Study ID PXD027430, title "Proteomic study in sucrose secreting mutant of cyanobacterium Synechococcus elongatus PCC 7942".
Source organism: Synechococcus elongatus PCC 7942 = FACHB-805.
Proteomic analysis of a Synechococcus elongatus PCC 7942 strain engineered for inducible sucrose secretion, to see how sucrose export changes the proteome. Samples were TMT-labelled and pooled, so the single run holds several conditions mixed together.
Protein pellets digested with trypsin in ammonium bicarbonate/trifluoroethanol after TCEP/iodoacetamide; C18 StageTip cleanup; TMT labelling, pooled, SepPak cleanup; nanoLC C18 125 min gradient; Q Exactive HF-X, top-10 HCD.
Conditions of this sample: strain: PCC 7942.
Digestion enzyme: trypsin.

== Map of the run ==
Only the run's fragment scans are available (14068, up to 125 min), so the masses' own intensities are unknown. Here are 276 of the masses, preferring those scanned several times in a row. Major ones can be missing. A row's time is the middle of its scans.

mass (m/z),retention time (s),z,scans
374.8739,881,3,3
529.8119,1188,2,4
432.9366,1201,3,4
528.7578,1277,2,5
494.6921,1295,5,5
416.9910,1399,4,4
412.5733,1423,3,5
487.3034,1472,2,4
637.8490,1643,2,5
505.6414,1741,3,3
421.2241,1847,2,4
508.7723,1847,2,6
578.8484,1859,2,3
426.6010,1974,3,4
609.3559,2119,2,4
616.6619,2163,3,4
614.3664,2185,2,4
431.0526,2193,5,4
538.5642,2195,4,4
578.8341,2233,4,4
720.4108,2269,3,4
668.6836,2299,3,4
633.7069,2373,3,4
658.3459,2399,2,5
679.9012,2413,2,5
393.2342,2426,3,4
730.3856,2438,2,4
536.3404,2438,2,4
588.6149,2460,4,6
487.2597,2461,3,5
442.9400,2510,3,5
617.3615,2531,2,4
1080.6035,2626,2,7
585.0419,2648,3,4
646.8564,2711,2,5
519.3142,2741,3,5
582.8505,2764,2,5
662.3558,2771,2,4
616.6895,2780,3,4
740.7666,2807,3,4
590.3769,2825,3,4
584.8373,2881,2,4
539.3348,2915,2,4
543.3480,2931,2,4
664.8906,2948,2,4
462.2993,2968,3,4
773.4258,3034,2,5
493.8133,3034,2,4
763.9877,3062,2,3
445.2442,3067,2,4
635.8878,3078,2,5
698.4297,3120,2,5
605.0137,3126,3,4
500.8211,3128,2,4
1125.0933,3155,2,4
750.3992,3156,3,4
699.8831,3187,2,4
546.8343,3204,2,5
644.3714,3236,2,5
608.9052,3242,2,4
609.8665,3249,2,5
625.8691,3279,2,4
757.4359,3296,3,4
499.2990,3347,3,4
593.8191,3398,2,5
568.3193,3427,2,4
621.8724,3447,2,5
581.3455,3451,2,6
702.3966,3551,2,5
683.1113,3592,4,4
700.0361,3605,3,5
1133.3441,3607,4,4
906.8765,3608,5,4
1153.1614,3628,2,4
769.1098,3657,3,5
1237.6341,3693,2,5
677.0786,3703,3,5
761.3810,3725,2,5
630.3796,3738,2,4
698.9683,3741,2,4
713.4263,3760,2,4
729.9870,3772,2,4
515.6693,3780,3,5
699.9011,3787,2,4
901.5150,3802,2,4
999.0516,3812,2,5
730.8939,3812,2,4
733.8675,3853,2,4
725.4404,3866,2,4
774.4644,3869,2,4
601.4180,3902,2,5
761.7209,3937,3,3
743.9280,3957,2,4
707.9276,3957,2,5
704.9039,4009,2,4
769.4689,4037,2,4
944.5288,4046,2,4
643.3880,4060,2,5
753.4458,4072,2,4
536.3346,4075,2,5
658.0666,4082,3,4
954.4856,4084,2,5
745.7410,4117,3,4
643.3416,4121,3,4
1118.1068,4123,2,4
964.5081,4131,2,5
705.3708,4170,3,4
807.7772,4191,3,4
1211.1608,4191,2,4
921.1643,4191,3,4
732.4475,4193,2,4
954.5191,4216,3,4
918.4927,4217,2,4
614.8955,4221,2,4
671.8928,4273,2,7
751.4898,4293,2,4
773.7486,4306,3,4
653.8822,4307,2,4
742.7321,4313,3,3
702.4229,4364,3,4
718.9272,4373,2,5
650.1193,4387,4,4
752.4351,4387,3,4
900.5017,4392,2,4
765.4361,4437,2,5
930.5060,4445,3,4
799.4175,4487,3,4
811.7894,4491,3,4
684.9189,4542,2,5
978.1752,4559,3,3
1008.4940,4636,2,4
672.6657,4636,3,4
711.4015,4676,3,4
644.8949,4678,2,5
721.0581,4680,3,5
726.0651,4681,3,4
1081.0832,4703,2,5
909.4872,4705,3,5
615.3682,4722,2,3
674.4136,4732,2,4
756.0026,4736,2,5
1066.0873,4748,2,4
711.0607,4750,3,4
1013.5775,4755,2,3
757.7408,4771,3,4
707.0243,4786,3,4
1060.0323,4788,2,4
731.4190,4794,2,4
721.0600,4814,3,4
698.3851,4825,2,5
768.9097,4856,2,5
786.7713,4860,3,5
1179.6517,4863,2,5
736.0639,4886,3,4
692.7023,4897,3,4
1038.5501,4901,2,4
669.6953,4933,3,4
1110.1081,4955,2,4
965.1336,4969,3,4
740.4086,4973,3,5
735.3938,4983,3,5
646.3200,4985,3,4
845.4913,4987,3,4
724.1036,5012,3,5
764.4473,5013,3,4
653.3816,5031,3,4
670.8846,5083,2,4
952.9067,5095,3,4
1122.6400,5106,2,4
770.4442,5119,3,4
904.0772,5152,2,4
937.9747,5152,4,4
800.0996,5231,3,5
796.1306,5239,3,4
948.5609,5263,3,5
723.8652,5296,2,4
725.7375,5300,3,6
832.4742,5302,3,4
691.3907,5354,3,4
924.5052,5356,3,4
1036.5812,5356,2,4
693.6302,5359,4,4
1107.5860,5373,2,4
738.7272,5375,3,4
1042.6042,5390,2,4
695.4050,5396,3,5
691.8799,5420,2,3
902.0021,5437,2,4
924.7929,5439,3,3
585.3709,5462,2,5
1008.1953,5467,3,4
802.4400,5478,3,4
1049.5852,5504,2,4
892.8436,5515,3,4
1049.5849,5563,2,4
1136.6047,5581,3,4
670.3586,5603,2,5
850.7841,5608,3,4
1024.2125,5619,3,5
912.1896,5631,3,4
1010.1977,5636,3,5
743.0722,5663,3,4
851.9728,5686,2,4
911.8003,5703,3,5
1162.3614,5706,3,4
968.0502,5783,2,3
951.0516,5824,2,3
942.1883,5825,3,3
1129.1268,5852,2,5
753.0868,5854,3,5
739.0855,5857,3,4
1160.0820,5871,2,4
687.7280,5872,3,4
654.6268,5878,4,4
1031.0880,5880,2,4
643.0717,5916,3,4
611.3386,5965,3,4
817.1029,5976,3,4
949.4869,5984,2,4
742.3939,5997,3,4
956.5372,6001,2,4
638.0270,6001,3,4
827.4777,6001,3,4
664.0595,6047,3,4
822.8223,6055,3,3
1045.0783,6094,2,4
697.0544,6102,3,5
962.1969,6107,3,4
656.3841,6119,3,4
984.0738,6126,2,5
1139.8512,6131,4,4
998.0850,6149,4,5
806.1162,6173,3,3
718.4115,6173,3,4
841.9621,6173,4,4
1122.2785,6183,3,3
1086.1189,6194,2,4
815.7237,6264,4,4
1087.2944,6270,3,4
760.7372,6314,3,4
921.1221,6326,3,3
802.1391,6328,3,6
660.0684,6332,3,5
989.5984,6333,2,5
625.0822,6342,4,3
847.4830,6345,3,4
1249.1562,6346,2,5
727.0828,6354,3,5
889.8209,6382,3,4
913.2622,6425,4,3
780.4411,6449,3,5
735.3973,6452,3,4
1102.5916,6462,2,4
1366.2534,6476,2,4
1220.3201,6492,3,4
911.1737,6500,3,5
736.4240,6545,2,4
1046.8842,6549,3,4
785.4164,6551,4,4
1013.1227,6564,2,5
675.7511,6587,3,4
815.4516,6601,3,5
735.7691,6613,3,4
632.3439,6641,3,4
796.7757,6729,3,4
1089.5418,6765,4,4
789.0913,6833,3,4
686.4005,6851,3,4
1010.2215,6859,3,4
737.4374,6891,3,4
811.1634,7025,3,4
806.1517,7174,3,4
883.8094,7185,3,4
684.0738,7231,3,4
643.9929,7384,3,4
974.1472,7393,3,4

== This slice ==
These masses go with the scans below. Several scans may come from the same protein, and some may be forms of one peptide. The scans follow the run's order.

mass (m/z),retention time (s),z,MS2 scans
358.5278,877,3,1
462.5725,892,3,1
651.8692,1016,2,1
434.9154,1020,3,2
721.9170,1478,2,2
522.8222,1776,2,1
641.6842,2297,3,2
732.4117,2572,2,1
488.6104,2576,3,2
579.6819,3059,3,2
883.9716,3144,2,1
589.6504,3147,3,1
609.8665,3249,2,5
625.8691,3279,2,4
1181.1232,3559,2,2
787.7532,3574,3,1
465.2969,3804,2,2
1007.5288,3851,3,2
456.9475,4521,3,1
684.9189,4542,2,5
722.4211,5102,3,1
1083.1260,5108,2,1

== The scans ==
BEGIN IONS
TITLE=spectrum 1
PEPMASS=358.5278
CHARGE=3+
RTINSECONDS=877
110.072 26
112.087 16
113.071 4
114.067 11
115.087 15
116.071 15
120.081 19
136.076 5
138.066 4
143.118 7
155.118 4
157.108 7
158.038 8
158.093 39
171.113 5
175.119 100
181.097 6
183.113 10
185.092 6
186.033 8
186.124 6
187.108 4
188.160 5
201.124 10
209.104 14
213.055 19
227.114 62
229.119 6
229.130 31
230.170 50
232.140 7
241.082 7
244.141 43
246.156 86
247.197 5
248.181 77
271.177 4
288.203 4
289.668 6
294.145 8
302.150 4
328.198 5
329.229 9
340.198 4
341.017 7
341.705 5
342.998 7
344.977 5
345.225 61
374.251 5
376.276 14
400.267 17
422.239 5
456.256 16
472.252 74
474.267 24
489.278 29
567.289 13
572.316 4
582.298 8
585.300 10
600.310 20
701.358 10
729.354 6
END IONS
Interpreted peaks:
mz,ion
175.119,y_1
246.156,y_2
345.225,y_3
474.267,y_4
244.141,b_2
472.252,b_4
600.310,b_5
729.354,b_6
157.108,y_1-H2O
158.093,y_1-NH3
229.130,y_2-NH3
328.198,y_3-NH3
456.256,y_4-H2O
585.300,y_5-NH3
227.114,b_2-NH3
340.198,b_3-NH3
582.298,b_5-H2O
329.229,a_3
572.316,a_5
701.358,a_6
143.118,internal VA-CO
171.113,internal VA
201.124,internal LD-CO
229.119,internal LD
112.087,immonium R-NH3
Candidate sequences: {"SRLDQEVAR": "99%"}

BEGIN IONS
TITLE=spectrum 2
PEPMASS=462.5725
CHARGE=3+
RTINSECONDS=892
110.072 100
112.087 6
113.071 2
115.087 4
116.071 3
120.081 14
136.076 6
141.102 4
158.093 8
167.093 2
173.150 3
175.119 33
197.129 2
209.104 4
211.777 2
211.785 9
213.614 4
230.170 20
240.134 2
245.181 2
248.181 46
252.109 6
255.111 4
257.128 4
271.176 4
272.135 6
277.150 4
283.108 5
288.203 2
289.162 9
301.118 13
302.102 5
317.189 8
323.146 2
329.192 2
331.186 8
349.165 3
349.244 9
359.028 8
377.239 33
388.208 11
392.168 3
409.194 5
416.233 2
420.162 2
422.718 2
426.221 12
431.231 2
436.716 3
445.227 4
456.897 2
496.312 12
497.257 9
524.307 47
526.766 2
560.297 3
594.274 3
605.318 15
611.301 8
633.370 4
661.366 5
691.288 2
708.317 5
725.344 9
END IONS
Interpreted peaks:
mz,ion
175.119,y_1
289.162,y_2
426.221,y_3
213.614,y_3(2+)
497.257,y_4
611.301,y_5
725.344,y_6
377.239,b_1
524.307,b_2
661.366,b_3
331.186,b_3(2+)
388.208,b_4(2+)
445.227,b_5(2+)
158.093,y_1-NH3
272.135,y_2-NH3
409.194,y_3-NH3
594.274,y_5-NH3
708.317,y_6-NH3
436.716,b_5-NH3(2+)
349.244,a_1
496.312,a_2
633.370,a_3
456.897,p-NH3(3+)
209.104,internal AH
252.109,internal HN
323.146,internal NAH
110.072,immonium H
112.087,immonium R-NH3
120.081,immonium F
230.170,intact tag
Candidate sequences: {"(+229.16)-FFHNNAHNR": "99%"}

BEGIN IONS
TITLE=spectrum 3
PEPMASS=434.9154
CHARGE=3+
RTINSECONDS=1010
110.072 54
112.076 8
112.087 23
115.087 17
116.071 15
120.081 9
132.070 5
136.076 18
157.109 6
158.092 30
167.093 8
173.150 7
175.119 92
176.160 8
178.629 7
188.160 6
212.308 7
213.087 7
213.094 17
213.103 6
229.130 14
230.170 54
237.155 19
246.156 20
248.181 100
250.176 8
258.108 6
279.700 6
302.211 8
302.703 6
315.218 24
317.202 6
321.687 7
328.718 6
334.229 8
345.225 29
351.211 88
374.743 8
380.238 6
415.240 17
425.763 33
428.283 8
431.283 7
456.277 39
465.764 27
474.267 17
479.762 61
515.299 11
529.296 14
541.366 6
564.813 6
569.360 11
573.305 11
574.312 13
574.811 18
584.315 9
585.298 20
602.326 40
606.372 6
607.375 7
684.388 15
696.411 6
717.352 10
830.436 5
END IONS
Relative to scan 1, the neutral mass is about 229.16 Da heavier. The peaks in common include scan 1's y_1, y_2, y_3 and y_4.
Interpreted peaks:
mz,ion
175.119,y_1
246.156,y_2
345.225,y_3
474.267,y_4
602.326,y_5
717.352,y_6
830.436,y_7
317.202,b_1
237.155,b_2(2+)
351.211,b_4(2+)
415.240,b_5(2+)
479.762,b_6(2+)
529.296,b_7(2+)
564.813,b_8(2+)
157.109,y_1-H2O
158.092,y_1-NH3
229.130,y_2-NH3
584.315,y_5-H2O
585.298,y_5-NH3
456.277,b_2-NH3
569.360,b_3-NH3
684.388,b_4-NH3
258.108,internal QE
112.087,immonium R-NH3
230.170,intact tag
Candidate sequences: {"(+229.16)-SRLDQEVAR": "99%"}

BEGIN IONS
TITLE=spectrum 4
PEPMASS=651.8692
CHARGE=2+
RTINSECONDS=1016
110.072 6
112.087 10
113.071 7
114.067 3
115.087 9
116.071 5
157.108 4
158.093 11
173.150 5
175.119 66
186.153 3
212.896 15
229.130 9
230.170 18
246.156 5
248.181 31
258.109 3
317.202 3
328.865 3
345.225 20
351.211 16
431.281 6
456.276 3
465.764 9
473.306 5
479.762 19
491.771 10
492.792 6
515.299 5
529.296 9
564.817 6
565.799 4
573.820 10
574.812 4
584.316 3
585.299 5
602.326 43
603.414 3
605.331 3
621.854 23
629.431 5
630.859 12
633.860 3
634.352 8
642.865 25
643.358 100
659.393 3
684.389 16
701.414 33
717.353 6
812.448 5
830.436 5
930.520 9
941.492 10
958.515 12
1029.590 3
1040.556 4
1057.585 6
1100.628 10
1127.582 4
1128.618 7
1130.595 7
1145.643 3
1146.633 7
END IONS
The same neutral mass as scan 3, at another charge and at about the same time. The peaks in common include that scan's b_7(2+), b_8(2+), y_1, y_2, y_3, y_5, y_6 and y_7.
Interpreted peaks:
mz,ion
175.119,y_1
246.156,y_2
345.225,y_3
602.326,y_5
717.353,y_6
830.436,y_7
317.202,b_1
473.306,b_2
701.414,b_4
351.211,b_4(2+)
958.515,b_6
479.762,b_6(2+)
1057.585,b_7
529.296,b_7(2+)
1128.618,b_8
564.817,b_8(2+)
157.108,y_1-H2O
158.093,y_1-NH3
229.130,y_2-NH3
584.316,y_5-H2O
585.299,y_5-NH3
456.276,b_2-NH3
684.389,b_4-NH3
812.448,b_5-NH3
941.492,b_6-NH3
1040.556,b_7-NH3
930.520,a_6
1029.590,a_7
1100.628,a_8
642.865,p-H2O(2+)
643.358,p-NH3(2+)
258.109,internal QE
112.087,immonium R-NH3
230.170,intact tag
Candidate sequences: {"(+229.16)-SRLDQEVAR": "99%"}

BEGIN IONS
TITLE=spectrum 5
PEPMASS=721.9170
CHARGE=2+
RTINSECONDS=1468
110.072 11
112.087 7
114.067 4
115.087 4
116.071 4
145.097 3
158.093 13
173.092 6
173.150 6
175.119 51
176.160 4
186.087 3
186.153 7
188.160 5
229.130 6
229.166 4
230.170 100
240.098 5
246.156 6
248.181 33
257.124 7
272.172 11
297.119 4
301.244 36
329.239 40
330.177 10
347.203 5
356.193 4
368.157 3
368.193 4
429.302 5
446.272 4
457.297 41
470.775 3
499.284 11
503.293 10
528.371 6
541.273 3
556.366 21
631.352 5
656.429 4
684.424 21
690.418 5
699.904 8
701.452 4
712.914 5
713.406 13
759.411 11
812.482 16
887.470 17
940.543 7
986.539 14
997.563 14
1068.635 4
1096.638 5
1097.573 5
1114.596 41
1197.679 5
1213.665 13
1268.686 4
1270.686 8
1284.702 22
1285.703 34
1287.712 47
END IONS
Interpreted peaks:
mz,ion
175.119,y_1
246.156,y_2
347.203,y_3
446.272,y_4
503.293,y_5
631.352,y_6
759.411,y_7
887.470,y_8
986.539,y_9
1114.596,y_10
329.239,b_1
457.297,b_2
556.366,b_3
684.424,b_4
812.482,b_5
940.543,b_6
997.563,b_7
1096.638,b_8
1197.679,b_9
158.093,y_1-NH3
229.130,y_2-NH3
330.177,y_3-NH3
1097.573,y_10-NH3
301.244,a_1
429.302,a_2
528.371,a_3
656.429,a_4
1068.635,a_8
712.914,p-H2O(2+)
713.406,p-NH3(2+)
145.097,internal TA-CO
173.092,internal TA
186.087,internal QG
257.124,internal QQ
356.193,internal QVQ
112.087,immonium R-NH3
230.170,intact tag
Candidate sequences: {"(+229.16)-VQVQQQGVTAR": "99%"}

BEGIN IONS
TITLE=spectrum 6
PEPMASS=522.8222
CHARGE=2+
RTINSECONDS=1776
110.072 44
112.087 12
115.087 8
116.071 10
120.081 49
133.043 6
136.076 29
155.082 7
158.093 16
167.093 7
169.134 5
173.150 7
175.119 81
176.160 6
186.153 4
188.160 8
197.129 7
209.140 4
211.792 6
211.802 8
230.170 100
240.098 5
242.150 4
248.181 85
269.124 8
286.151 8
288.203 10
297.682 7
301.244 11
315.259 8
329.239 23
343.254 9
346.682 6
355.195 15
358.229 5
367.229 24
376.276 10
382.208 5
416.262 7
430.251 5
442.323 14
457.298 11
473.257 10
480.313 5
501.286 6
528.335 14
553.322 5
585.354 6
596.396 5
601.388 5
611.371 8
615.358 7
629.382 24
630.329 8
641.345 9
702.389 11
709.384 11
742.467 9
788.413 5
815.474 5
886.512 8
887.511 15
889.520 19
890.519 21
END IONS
Interpreted peaks:
mz,ion
175.119,y_1
416.262,y_3
702.389,y_6
343.254,b_1
457.298,b_2
528.335,b_3
629.382,b_4
742.467,b_5
158.093,y_1-NH3
286.151,y_2-NH3
611.371,b_4-H2O
315.259,a_1
601.388,a_4
112.087,immonium R-NH3
230.170,intact tag
Candidate sequences: {"(+229.16)-LNATLQR": "98%"}

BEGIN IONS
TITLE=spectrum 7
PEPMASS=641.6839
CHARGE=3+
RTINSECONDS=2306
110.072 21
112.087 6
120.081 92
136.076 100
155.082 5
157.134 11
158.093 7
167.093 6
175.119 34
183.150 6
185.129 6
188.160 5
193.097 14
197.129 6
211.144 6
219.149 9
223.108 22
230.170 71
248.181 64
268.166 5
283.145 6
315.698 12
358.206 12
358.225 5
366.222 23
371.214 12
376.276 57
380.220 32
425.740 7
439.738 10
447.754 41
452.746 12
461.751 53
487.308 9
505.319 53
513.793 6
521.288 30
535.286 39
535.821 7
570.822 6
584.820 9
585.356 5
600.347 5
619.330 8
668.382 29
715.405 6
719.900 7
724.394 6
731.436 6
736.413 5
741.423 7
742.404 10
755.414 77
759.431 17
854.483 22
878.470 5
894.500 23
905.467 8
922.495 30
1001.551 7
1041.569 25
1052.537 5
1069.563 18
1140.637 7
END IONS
Interpreted peaks:
mz,ion
376.276,y_1
505.319,y_2
668.382,y_3
755.414,y_4
854.483,y_5
1001.551,y_6
759.431,b_5
380.220,b_5(2+)
922.495,b_6
461.751,b_6(2+)
1069.563,b_7
535.286,b_7(2+)
584.820,b_8(2+)
487.308,y_2-H2O
741.423,b_5-H2O
742.404,b_5-NH3
371.214,b_5-H2O(2+)
905.467,b_6-NH3
452.746,b_6-H2O(2+)
1052.537,b_7-NH3
619.330,b_9-H2O(2+)
731.436,a_5
894.500,a_6
1041.569,a_7
112.087,immonium R-NH3
120.081,immonium F
136.076,immonium Y
230.170,intact tag
Candidate sequences: {"(+229.16)-RSNATYFVSYEK(+229.16)": "99%"}

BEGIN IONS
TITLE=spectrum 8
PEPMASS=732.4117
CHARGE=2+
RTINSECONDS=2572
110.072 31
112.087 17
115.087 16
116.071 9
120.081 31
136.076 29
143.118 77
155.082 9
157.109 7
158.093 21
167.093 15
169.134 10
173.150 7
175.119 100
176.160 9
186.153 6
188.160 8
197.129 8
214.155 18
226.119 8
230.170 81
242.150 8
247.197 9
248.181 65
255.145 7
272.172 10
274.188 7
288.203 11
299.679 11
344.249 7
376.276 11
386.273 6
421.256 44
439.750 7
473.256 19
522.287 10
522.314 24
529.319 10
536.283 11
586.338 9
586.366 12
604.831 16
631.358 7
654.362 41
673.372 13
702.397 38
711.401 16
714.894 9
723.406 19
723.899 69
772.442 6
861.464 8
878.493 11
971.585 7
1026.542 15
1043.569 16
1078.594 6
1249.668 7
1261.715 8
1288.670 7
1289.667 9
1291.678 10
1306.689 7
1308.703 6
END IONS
Interpreted peaks:
mz,ion
175.119,y_1
274.188,y_2
421.256,y_3
536.283,y_4
878.493,y_7
439.750,y_7(2+)
473.256,b_3
586.338,b_4
673.372,b_5
772.442,b_6
1043.569,b_8
522.287,b_8(2+)
157.109,y_1-H2O
158.093,y_1-NH3
861.464,y_7-NH3
1026.542,b_8-NH3
723.406,p-H2O(2+)
723.899,p-NH3(2+)
112.087,immonium R-NH3
120.081,immonium F
230.170,intact tag
Candidate sequences: {"(+229.16)-GGEISVRDFVR": "99%"}

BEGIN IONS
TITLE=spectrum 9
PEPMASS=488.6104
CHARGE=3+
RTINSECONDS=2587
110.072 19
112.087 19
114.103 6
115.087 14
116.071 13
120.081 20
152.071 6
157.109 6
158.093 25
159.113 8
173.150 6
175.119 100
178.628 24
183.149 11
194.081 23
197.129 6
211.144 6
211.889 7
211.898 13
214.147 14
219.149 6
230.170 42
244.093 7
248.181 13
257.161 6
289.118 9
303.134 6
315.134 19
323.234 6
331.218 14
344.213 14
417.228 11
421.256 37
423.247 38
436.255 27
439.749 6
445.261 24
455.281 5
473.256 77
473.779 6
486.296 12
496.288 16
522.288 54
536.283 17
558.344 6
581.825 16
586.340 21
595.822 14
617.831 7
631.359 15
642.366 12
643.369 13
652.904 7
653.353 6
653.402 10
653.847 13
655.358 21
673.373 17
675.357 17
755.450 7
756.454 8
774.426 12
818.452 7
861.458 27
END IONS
Same neutral mass as scan 8, at another charge and at about the same time. Recurring here: scan 8's b_3, b_4, b_5, b_8(2+), y_1, y_3, y_4 and y_7(2+).
Interpreted peaks:
mz,ion
175.119,y_1
421.256,y_3
536.283,y_4
439.749,y_7(2+)
496.288,y_8(2+)
344.213,b_2
473.256,b_3
586.340,b_4
673.373,b_5
522.288,b_8(2+)
595.822,b_9(2+)
157.109,y_1-H2O
158.093,y_1-NH3
257.161,y_2-NH3
675.357,y_5-NH3
774.426,y_6-NH3
861.458,y_7-NH3
655.358,b_5-H2O
445.261,a_3
558.344,a_4
112.087,immonium R-NH3
120.081,immonium F
230.170,intact tag
Candidate sequences: {"(+229.16)-GGEISVRDFVR": "99%"}

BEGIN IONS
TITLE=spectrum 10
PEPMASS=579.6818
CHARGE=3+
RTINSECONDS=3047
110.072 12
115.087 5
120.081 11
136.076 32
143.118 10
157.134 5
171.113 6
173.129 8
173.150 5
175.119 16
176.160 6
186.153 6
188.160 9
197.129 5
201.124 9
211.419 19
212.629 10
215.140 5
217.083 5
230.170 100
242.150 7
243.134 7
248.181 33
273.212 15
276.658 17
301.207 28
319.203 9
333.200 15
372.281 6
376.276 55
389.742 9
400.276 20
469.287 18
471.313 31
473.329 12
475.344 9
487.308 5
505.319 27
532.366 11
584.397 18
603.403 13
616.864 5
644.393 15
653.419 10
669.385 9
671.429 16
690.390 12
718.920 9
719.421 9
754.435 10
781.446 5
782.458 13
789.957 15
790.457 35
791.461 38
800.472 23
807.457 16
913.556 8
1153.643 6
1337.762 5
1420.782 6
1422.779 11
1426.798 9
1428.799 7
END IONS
Interpreted peaks:
mz,ion
376.276,y_1
505.319,y_2
469.287,y_5(2+)
1153.643,y_7
1337.762,y_9
669.385,y_9(2+)
718.920,y_10(2+)
301.207,b_1
400.276,b_2
471.313,b_3
584.397,b_4
671.429,b_5
800.472,b_6
913.556,b_7
616.864,b_9(2+)
487.308,y_2-H2O
644.393,y_3-NH3
807.457,y_4-NH3
653.419,b_5-H2O
782.458,b_6-H2O
273.212,a_1
372.281,a_2
143.118,internal VA-CO
171.113,internal VA
173.129,internal LS-CO
201.124,internal LS
215.140,internal EL-CO
217.083,internal SE
243.134,internal EL
136.076,immonium Y
230.170,intact tag
719.421,y_10(2+) isotope
Candidate sequences: {"(+229.16)-AVALSELYREK(+229.16)": "99%"}

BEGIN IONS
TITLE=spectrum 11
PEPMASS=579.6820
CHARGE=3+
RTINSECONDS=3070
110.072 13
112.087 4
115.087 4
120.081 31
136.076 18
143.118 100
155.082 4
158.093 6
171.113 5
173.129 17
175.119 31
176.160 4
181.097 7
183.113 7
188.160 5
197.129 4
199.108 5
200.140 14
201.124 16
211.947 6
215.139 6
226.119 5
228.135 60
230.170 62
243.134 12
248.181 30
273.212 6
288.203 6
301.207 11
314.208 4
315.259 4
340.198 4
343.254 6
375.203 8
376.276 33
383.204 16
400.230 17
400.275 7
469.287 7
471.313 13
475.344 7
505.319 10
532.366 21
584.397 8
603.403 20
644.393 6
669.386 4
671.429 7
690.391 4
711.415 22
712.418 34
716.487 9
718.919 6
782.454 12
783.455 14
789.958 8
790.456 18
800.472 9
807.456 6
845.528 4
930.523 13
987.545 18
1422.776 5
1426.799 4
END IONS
The same precursor as scan 10 and at about the same time. Recurring here: scan 10's b_4, b_5, b_6, y_1, y_2, y_5(2+), y_9(2+) and y_10(2+).
Interpreted peaks:
mz,ion
376.276,y_1
505.319,y_2
469.287,y_5(2+)
669.386,y_9(2+)
718.919,y_10(2+)
301.207,b_1
400.275,b_2
471.313,b_3
584.397,b_4
671.429,b_5
800.472,b_6
644.393,y_3-NH3
807.456,y_4-NH3
782.454,b_6-H2O
273.212,a_1
112.087,immonium R-NH3
136.076,immonium Y
230.170,intact tag
Candidate sequences: {"(+229.16)-AVALSELYREK(+229.16)": "99%"}

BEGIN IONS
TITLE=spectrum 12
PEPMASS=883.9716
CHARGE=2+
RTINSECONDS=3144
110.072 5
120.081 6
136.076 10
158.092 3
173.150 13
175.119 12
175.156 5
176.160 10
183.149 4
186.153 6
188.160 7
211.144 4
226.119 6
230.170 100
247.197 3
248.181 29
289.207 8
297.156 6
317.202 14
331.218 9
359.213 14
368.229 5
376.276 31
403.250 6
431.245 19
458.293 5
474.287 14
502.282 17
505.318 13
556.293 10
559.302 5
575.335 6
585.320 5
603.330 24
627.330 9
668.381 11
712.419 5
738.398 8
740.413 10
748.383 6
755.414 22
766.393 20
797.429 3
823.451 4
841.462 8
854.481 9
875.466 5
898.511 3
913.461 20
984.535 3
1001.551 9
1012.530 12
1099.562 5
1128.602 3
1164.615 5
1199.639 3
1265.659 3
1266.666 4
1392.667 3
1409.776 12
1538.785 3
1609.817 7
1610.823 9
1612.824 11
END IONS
Relative to scan 7, the neutral mass is about 156.10 Da lighter. Recurring here: that scan's y_1, y_2, y_3, y_4, y_5 and y_6. Moved by the same mass: scan 7's b_5 to 603.330 (b_4 here), b_6 to 766.393 (b_5 here), b_7 to 913.461 (b_6 here).
Interpreted peaks:
mz,ion
376.276,y_1
505.318,y_2
668.381,y_3
755.414,y_4
854.481,y_5
1001.551,y_6
1164.615,y_7
1265.659,y_8
317.202,b_1
431.245,b_2
502.282,b_3
603.330,b_4
766.393,b_5
913.461,b_6
1012.530,b_7
1099.562,b_8
585.320,b_4-H2O
748.383,b_5-H2O
289.207,a_1
403.250,a_2
474.287,a_3
575.335,a_4
738.398,a_5
984.535,a_7
875.466,p-NH3(2+)
120.081,immonium F
136.076,immonium Y
230.170,intact tag
1266.666,y_8 isotope
Candidate sequences: {"(+229.16)-SNATYFVSYEK(+229.16)": "99%"}

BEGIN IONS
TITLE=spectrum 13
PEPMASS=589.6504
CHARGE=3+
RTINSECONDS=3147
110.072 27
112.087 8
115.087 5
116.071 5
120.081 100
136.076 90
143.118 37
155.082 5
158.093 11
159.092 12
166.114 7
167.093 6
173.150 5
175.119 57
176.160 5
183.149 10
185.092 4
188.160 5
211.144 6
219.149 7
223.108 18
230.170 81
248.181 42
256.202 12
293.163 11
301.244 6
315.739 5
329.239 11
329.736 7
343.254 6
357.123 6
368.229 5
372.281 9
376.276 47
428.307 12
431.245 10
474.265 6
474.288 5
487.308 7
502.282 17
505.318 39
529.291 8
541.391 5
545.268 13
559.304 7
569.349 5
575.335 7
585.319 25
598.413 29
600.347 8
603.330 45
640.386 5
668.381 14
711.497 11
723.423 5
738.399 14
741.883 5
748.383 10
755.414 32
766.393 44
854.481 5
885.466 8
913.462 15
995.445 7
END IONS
The same neutral mass as scan 12, at another charge and at about the same time. The peaks in common include that scan's b_4, b_5, b_6, y_1, y_2, y_3, y_4 and y_5.
Interpreted peaks:
mz,ion
376.276,y_1
505.318,y_2
668.381,y_3
755.414,y_4
854.481,y_5
431.245,b_2
502.282,b_3
603.330,b_4
766.393,b_5
913.462,b_6
487.308,y_2-H2O
585.319,b_4-H2O
748.383,b_5-H2O
474.288,a_3
575.335,a_4
738.399,a_5
885.466,a_6
120.081,immonium F
136.076,immonium Y
230.170,intact tag
Candidate sequences: {"(+229.16)-SNATYFVSYEK(+229.16)": "99%"}

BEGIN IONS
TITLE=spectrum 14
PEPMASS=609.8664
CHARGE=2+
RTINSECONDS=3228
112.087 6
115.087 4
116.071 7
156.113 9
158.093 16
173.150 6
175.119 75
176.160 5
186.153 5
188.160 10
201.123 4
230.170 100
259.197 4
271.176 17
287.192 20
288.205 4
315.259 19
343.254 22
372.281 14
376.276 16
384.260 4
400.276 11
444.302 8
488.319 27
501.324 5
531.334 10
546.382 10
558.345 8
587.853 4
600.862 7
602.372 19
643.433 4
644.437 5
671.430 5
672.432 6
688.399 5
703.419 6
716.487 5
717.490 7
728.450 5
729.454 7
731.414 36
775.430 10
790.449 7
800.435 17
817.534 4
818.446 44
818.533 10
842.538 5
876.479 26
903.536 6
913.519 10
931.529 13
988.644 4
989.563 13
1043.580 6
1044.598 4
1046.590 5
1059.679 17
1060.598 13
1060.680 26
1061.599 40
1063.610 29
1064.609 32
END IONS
Interpreted peaks:
mz,ion
175.119,y_1
288.205,y_2
488.319,y_4
688.399,y_6
775.430,y_7
876.479,y_8
343.254,b_1
444.302,b_2
531.334,b_3
602.372,b_4
731.414,b_5
818.446,b_6
931.529,b_7
158.093,y_1-NH3
271.176,y_2-NH3
384.260,y_3-NH3
800.435,b_6-H2O
913.519,b_7-H2O
315.259,a_1
703.419,a_5
790.449,a_6
903.536,a_7
600.862,p-H2O(2+)
201.123,internal SL
112.087,immonium R-NH3
230.170,intact tag
Candidate sequences: {"(+229.16)-LTSAESLLR": "99%"}
Probably co-isolated: (+229.16)-GITGLGLK(+229.16) [z=2] - y_1 376.276, b_2 400.276, b_3 501.324, y_3 546.382, b_4 558.345, b_5 671.430, y_5 716.487, b_6 728.450, y_6 817.534

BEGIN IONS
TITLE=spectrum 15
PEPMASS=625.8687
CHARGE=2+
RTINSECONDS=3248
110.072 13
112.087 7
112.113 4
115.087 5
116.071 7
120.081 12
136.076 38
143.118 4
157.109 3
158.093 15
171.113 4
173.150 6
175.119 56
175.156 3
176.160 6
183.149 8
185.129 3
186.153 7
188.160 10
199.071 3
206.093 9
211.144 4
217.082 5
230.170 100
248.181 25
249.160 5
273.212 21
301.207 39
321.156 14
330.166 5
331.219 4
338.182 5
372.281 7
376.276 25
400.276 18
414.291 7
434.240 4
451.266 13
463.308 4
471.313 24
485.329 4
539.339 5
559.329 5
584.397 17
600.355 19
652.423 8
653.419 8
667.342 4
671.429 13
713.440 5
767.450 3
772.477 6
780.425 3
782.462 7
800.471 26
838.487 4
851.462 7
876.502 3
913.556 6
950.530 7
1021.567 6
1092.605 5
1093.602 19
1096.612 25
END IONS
Against scan 10, the neutral mass is about 486.30 Da lighter. Shared peaks include scan 10's b_1, b_2, b_3, b_4, b_5, b_6 and b_7. Shifted by that mass: scan 10's y_7 to 667.342 (y_5 here), y_9 to 851.462 (y_7 here).
Interpreted peaks:
mz,ion
175.119,y_1
338.182,y_2
451.266,y_3
667.342,y_5
780.425,y_6
851.462,y_7
950.530,y_8
301.207,b_1
400.276,b_2
471.313,b_3
584.397,b_4
671.429,b_5
800.471,b_6
913.556,b_7
157.109,y_1-H2O
158.093,y_1-NH3
321.156,y_2-NH3
434.240,y_3-NH3
653.419,b_5-H2O
782.462,b_6-H2O
273.212,a_1
372.281,a_2
772.477,a_6
143.118,internal VA-CO
171.113,internal VA
185.129,internal AL
199.071,internal SE-H2O
217.082,internal SE
330.166,internal LSE
112.087,immonium R-NH3
136.076,immonium Y
230.170,intact tag
Candidate sequences: {"(+229.16)-AVALSELYR": "99%"}

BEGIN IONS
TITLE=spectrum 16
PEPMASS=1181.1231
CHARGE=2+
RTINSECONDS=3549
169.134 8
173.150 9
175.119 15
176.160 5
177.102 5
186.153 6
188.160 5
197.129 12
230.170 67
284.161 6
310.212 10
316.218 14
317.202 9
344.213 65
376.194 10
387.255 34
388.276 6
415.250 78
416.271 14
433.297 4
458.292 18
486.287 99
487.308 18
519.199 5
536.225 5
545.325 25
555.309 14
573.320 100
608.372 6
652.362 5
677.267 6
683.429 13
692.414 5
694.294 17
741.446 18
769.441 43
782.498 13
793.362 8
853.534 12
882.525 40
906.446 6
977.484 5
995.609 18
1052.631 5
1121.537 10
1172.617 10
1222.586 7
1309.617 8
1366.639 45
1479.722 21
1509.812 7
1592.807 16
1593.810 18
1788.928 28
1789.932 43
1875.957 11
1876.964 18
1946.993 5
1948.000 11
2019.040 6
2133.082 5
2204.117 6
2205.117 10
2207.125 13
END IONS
Interpreted peaks:
mz,ion
175.119,y_1
376.194,y_4
536.225,y_5
694.294,y_7
793.362,y_8
906.446,y_9
977.484,y_10
1121.537,y_12
1222.586,y_13
1309.617,y_14
1366.639,y_15
1479.722,y_16
1592.807,y_17
1788.928,y_19
1875.957,y_20
1946.993,y_21
344.213,b_1
415.250,b_2
486.287,b_3
573.320,b_4
769.441,b_6
882.525,b_7
995.609,b_8
1052.631,b_9
519.199,y_5-NH3
677.267,y_7-NH3
555.309,b_4-H2O
652.362,b_5-H2O
316.218,a_1
387.255,a_2
458.292,a_3
545.325,a_4
741.446,a_6
1172.617,p-NH3(2+)
169.134,internal PV-CO
197.129,internal PV
284.161,internal SPV
310.212,internal PVL
230.170,intact tag
1593.810,y_17 isotope
1789.932,y_19 isotope
1876.964,y_20 isotope
1948.000,y_21 isotope
Candidate sequences: {"(+229.16)-NAASPVLIGSTGSALVGTC(+57.02)GGSR": "99%"}

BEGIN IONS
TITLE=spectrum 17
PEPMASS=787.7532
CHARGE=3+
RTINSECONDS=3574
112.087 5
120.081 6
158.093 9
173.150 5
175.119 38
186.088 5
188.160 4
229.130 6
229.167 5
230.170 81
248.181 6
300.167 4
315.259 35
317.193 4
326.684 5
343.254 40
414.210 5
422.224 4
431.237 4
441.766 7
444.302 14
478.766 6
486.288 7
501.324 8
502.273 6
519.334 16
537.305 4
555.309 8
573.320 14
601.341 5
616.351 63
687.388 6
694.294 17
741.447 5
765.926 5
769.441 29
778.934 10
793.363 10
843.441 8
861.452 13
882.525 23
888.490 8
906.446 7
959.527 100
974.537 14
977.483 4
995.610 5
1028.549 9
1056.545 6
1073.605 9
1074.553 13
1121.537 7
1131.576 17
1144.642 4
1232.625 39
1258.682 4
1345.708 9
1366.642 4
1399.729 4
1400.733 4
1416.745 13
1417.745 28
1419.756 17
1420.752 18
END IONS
The same neutral mass as scan 16, in a different charge state and at about the same time. Shared peaks include scan 16's b_8, y_1, y_7, y_8, y_9, y_10, y_12 and y_15.
Interpreted peaks:
mz,ion
175.119,y_1
694.294,y_7
793.363,y_8
906.446,y_9
977.483,y_10
1121.537,y_12
1366.642,y_15
486.288,b_3
573.320,b_4
769.441,b_6
882.525,b_7
995.610,b_8
158.093,y_1-NH3
555.309,b_4-H2O
741.447,a_6
112.087,immonium R-NH3
230.170,intact tag
Candidate sequences: {"(+229.16)-NAASPVLIGSTGSALVGTC(+57.02)GGSR": "99%"}

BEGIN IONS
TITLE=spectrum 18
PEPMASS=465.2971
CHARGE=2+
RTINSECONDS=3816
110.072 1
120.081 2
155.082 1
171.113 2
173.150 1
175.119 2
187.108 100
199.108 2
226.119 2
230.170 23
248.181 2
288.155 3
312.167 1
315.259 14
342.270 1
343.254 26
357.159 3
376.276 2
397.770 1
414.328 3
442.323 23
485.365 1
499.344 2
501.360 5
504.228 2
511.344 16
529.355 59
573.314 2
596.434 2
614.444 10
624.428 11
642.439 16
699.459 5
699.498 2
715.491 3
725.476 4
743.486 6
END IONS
Interpreted peaks:
mz,ion
187.108,y_2
288.155,y_3
343.254,b_1
442.323,b_2
529.355,b_3
642.439,b_4
743.486,b_5
511.344,b_3-H2O
624.428,b_4-H2O
725.476,b_5-H2O
315.259,a_1
414.328,a_2
501.360,a_3
614.444,a_4
715.491,a_5
171.113,internal TP-CO
199.108,internal TP
230.170,intact tag
Candidate sequences: {"(+229.16)-IVSITPA": "99%"}

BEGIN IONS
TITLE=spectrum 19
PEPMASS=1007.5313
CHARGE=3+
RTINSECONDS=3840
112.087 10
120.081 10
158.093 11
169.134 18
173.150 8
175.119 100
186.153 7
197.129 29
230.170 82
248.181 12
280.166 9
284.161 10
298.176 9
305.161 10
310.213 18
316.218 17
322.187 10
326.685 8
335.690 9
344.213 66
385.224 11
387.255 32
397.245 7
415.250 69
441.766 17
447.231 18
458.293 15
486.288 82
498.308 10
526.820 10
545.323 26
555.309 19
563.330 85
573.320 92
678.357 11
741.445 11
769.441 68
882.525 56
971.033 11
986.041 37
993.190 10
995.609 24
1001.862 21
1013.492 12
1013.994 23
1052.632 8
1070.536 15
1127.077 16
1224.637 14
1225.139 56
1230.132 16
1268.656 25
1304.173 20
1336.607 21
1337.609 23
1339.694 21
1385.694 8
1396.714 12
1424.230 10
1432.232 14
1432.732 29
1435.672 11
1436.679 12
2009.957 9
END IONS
Against scan 17, the neutral mass is about 659.33 Da heavier. The peaks in common include that scan's b_3, b_4, b_6, b_7, b_8 and y_1.
Interpreted peaks:
mz,ion
175.119,y_1
322.187,y_2
563.330,y_4
678.357,y_5
1013.492,y_20(2+)
1224.637,y_24(2+)
344.213,b_1
415.250,b_2
486.288,b_3
573.320,b_4
769.441,b_6
882.525,b_7
995.609,b_8
1052.632,b_9
158.093,y_1-NH3
305.161,y_2-NH3
545.323,y_4-H2O
1336.607,y_12-NH3
1435.672,y_13-NH3
555.309,b_4-H2O
316.218,a_1
387.255,a_2
458.293,a_3
741.445,a_6
1001.862,p-NH3(3+)
169.134,internal PV-CO
197.129,internal PV
284.161,internal SPV
310.213,internal PVL
397.245,internal SPVL
112.087,immonium R-NH3
120.081,immonium F
230.170,intact tag
1013.994,y_20(2+) isotope
1337.609,y_12-NH3 isotope
1436.679,y_13-NH3 isotope
Candidate sequences: {"(+229.16)-NAASPVLIGSTGSALVGTC(+57.02)GGSRDQLFR": "90%"}

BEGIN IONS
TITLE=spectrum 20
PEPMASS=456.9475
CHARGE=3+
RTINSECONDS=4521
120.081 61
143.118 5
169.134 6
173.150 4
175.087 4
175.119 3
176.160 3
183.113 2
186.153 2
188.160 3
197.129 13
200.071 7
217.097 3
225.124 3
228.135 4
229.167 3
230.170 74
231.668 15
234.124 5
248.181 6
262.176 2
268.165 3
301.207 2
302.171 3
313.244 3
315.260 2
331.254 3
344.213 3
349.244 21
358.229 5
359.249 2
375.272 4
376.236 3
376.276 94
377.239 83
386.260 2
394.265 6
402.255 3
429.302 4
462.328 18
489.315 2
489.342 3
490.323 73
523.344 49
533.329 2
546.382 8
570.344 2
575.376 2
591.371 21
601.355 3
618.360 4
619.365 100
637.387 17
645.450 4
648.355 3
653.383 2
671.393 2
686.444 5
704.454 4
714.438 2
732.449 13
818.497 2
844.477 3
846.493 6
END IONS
Interpreted peaks:
mz,ion
376.276,y_1
523.344,y_2
262.176,y_2(2+)
637.387,y_3
377.239,b_1
490.323,b_2
619.365,b_3
732.449,b_4
846.493,b_5
359.249,y_1-NH3
601.355,b_3-H2O
714.438,b_4-H2O
349.244,a_1
462.328,a_2
591.371,a_3
704.454,a_4
818.497,a_5
228.135,internal LN
120.081,immonium F
230.170,intact tag
Candidate sequences: {"(+229.16)-FIELNFK(+229.16)": "99%"}

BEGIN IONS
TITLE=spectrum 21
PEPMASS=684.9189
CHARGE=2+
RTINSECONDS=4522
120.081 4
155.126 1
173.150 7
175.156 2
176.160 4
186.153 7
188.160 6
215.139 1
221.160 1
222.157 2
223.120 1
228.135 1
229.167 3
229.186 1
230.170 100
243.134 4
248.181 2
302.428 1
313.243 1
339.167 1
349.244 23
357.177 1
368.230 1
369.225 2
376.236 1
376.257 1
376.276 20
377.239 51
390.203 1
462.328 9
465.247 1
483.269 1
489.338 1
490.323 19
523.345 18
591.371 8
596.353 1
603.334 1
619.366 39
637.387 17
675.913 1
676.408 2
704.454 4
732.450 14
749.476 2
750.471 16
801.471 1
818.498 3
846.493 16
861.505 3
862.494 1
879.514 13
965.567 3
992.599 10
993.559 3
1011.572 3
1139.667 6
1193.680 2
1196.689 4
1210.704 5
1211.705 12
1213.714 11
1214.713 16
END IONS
Same neutral mass as scan 20, in a different charge state and at about the same time. Shared peaks include that scan's b_1, b_2, b_3, b_4, b_5, y_1, y_2 and y_3.
Interpreted peaks:
mz,ion
376.276,y_1
523.345,y_2
637.387,y_3
750.471,y_4
879.514,y_5
992.599,y_6
377.239,b_1
490.323,b_2
619.366,b_3
732.450,b_4
846.493,b_5
993.559,b_6
861.505,y_5-H2O
862.494,y_5-NH3
349.244,a_1
462.328,a_2
591.371,a_3
704.454,a_4
818.498,a_5
965.567,a_6
675.913,p-H2O(2+)
676.408,p-NH3(2+)
215.139,internal IE-CO
228.135,internal LN
243.134,internal IE
339.167,internal ELN-H2O
357.177,internal ELN
120.081,immonium F
230.170,intact tag
Candidate sequences: {"(+229.16)-FIELNFK(+229.16)": "99%"}

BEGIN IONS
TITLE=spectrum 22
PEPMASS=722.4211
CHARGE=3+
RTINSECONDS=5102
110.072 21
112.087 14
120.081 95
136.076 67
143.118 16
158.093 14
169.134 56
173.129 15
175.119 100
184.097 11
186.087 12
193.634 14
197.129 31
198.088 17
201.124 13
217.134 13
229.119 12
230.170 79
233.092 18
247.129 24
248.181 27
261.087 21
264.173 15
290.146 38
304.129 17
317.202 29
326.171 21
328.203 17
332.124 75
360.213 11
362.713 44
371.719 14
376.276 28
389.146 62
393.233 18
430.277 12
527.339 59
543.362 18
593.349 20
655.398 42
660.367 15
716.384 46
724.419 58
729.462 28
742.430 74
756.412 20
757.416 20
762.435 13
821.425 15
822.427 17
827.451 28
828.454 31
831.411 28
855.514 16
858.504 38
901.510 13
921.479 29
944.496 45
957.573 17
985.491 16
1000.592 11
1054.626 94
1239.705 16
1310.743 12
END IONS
Interpreted peaks:
mz,ion
175.119,y_1
430.277,y_4
543.362,y_5
729.462,y_7
858.504,y_8
957.573,y_9
1054.626,y_10
1239.705,y_12
1310.743,y_13
317.202,b_1
527.339,b_3
655.398,b_4
742.430,b_5
855.514,b_6
158.093,y_1-NH3
724.419,b_5-H2O
326.171,internal PVE
112.087,immonium R-NH3
230.170,intact tag
Candidate sequences: {"(+229.16)-SPLQSIAGQPVESVLAIAR": "99%"}

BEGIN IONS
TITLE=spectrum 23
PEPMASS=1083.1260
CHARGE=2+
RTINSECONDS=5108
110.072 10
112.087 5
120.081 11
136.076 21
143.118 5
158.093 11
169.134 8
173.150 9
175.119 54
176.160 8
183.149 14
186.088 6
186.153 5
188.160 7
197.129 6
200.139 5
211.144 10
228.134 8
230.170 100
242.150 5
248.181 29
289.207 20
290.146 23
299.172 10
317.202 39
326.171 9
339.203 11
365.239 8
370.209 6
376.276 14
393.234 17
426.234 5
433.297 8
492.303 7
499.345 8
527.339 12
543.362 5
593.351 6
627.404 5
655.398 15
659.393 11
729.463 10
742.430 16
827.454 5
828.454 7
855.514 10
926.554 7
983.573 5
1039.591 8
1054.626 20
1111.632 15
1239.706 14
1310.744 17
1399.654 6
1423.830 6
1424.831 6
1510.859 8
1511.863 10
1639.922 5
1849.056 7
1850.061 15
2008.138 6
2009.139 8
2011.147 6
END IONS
The same neutral mass as scan 22, in a different charge state and at about the same time. Shared peaks include scan 22's b_5, b_6, y_1, y_5, y_7, y_10, y_12 and y_13.
Interpreted peaks:
mz,ion
175.119,y_1
543.362,y_5
729.463,y_7
1054.626,y_10
1239.706,y_12
1310.744,y_13
1423.830,y_14
1510.859,y_15
1849.056,y_18
317.202,b_1
527.339,b_3
655.398,b_4
742.430,b_5
855.514,b_6
926.554,b_7
983.573,b_8
1111.632,b_9
158.093,y_1-NH3
289.207,a_1
499.345,a_3
627.404,a_4
242.150,internal IAG
326.171,internal PVE
339.203,internal PLQ
370.209,internal IAGQ
426.234,internal PLQS
112.087,immonium R-NH3
230.170,intact tag
1424.831,y_14 isotope
1511.863,y_15 isotope
Candidate sequences: {"(+229.16)-SPLQSIAGQPVESVLAIAR": "99%"}

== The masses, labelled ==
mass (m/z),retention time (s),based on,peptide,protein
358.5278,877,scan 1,SRLDQEVAR,Phycobilisome rod linker polypeptide (Q31PE0)
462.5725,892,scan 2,(+229.16)-FFHNNAHNR,Phycobilisome rod linker polypeptide (Q31PE0)
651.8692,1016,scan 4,(+229.16)-SRLDQEVAR,Phycobilisome rod linker polypeptide (Q31PE0)
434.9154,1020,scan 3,(+229.16)-SRLDQEVAR,Phycobilisome rod linker polypeptide (Q31PE0)
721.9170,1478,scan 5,(+229.16)-VQVQQQGVTAR,Phycobilisome rod linker polypeptide (Q31PE0)
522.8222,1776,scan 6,(+229.16)-LNATLQR,Phycobilisome rod linker polypeptide (Q31PE0)
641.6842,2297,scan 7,(+229.16)-RSNATYFVSYEK(+229.16),Phycobilisome rod linker polypeptide (Q31PE0)
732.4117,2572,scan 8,(+229.16)-GGEISVRDFVR,Phycobilisome rod linker polypeptide (Q31PE0)
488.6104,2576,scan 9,(+229.16)-GGEISVRDFVR,Phycobilisome rod linker polypeptide (Q31PE0)
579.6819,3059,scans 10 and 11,(+229.16)-AVALSELYREK(+229.16),Phycobilisome rod linker polypeptide (Q31PE0)
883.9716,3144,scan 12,(+229.16)-SNATYFVSYEK(+229.16),Phycobilisome rod linker polypeptide (Q31PE0)
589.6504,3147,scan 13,(+229.16)-SNATYFVSYEK(+229.16),Phycobilisome rod linker polypeptide (Q31PE0)
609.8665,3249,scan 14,(+229.16)-LTSAESLLR,Phycobilisome rod linker polypeptide (Q31PE0)
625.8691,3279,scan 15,(+229.16)-AVALSELYR,Phycobilisome rod linker polypeptide (Q31PE0)
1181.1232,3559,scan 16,(+229.16)-NAASPVLIGSTGSALVGTC(+57.02)GGSR,Phycobilisome rod linker polypeptide (Q31PE0)
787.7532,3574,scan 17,(+229.16)-NAASPVLIGSTGSALVGTC(+57.02)GGSR,Phycobilisome rod linker polypeptide (Q31PE0)
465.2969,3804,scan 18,(+229.16)-IVSITPA,Phycobilisome rod linker polypeptide (Q31PE0)
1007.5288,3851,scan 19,(+229.16)-NAASPVLIGSTGSALVGTC(+57.02)GGSRDQLFR,Phycobilisome rod linker polypeptide (Q31PE0)
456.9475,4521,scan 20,(+229.16)-FIELNFK(+229.16),Phycobilisome rod linker polypeptide (Q31PE0)
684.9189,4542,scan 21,(+229.16)-FIELNFK(+229.16),Phycobilisome rod linker polypeptide (Q31PE0)
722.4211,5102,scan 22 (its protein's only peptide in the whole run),(+229.16)-SPLQSIAGQPVESVLAIAR,inositol-phosphate phosphatase (Q31RW4) (rests on one peptide)
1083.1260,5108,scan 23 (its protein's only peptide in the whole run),(+229.16)-SPLQSIAGQPVESVLAIAR,inositol-phosphate phosphatase (Q31RW4) (rests on one peptide)

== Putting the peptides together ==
- Scans 1, 2, 3, 4, 5, 6, 7, 8, 9, 10, 11, 12, 13, 14, 15, 16, 17, 18, 19, 20 and 21: 14 peptides of Phycobilisome rod linker polypeptide (Synpcc7942_1049, Q31PE0). These scans cover residues 55-101, 187-234, 241-259 and 267-273 of its 273 residues.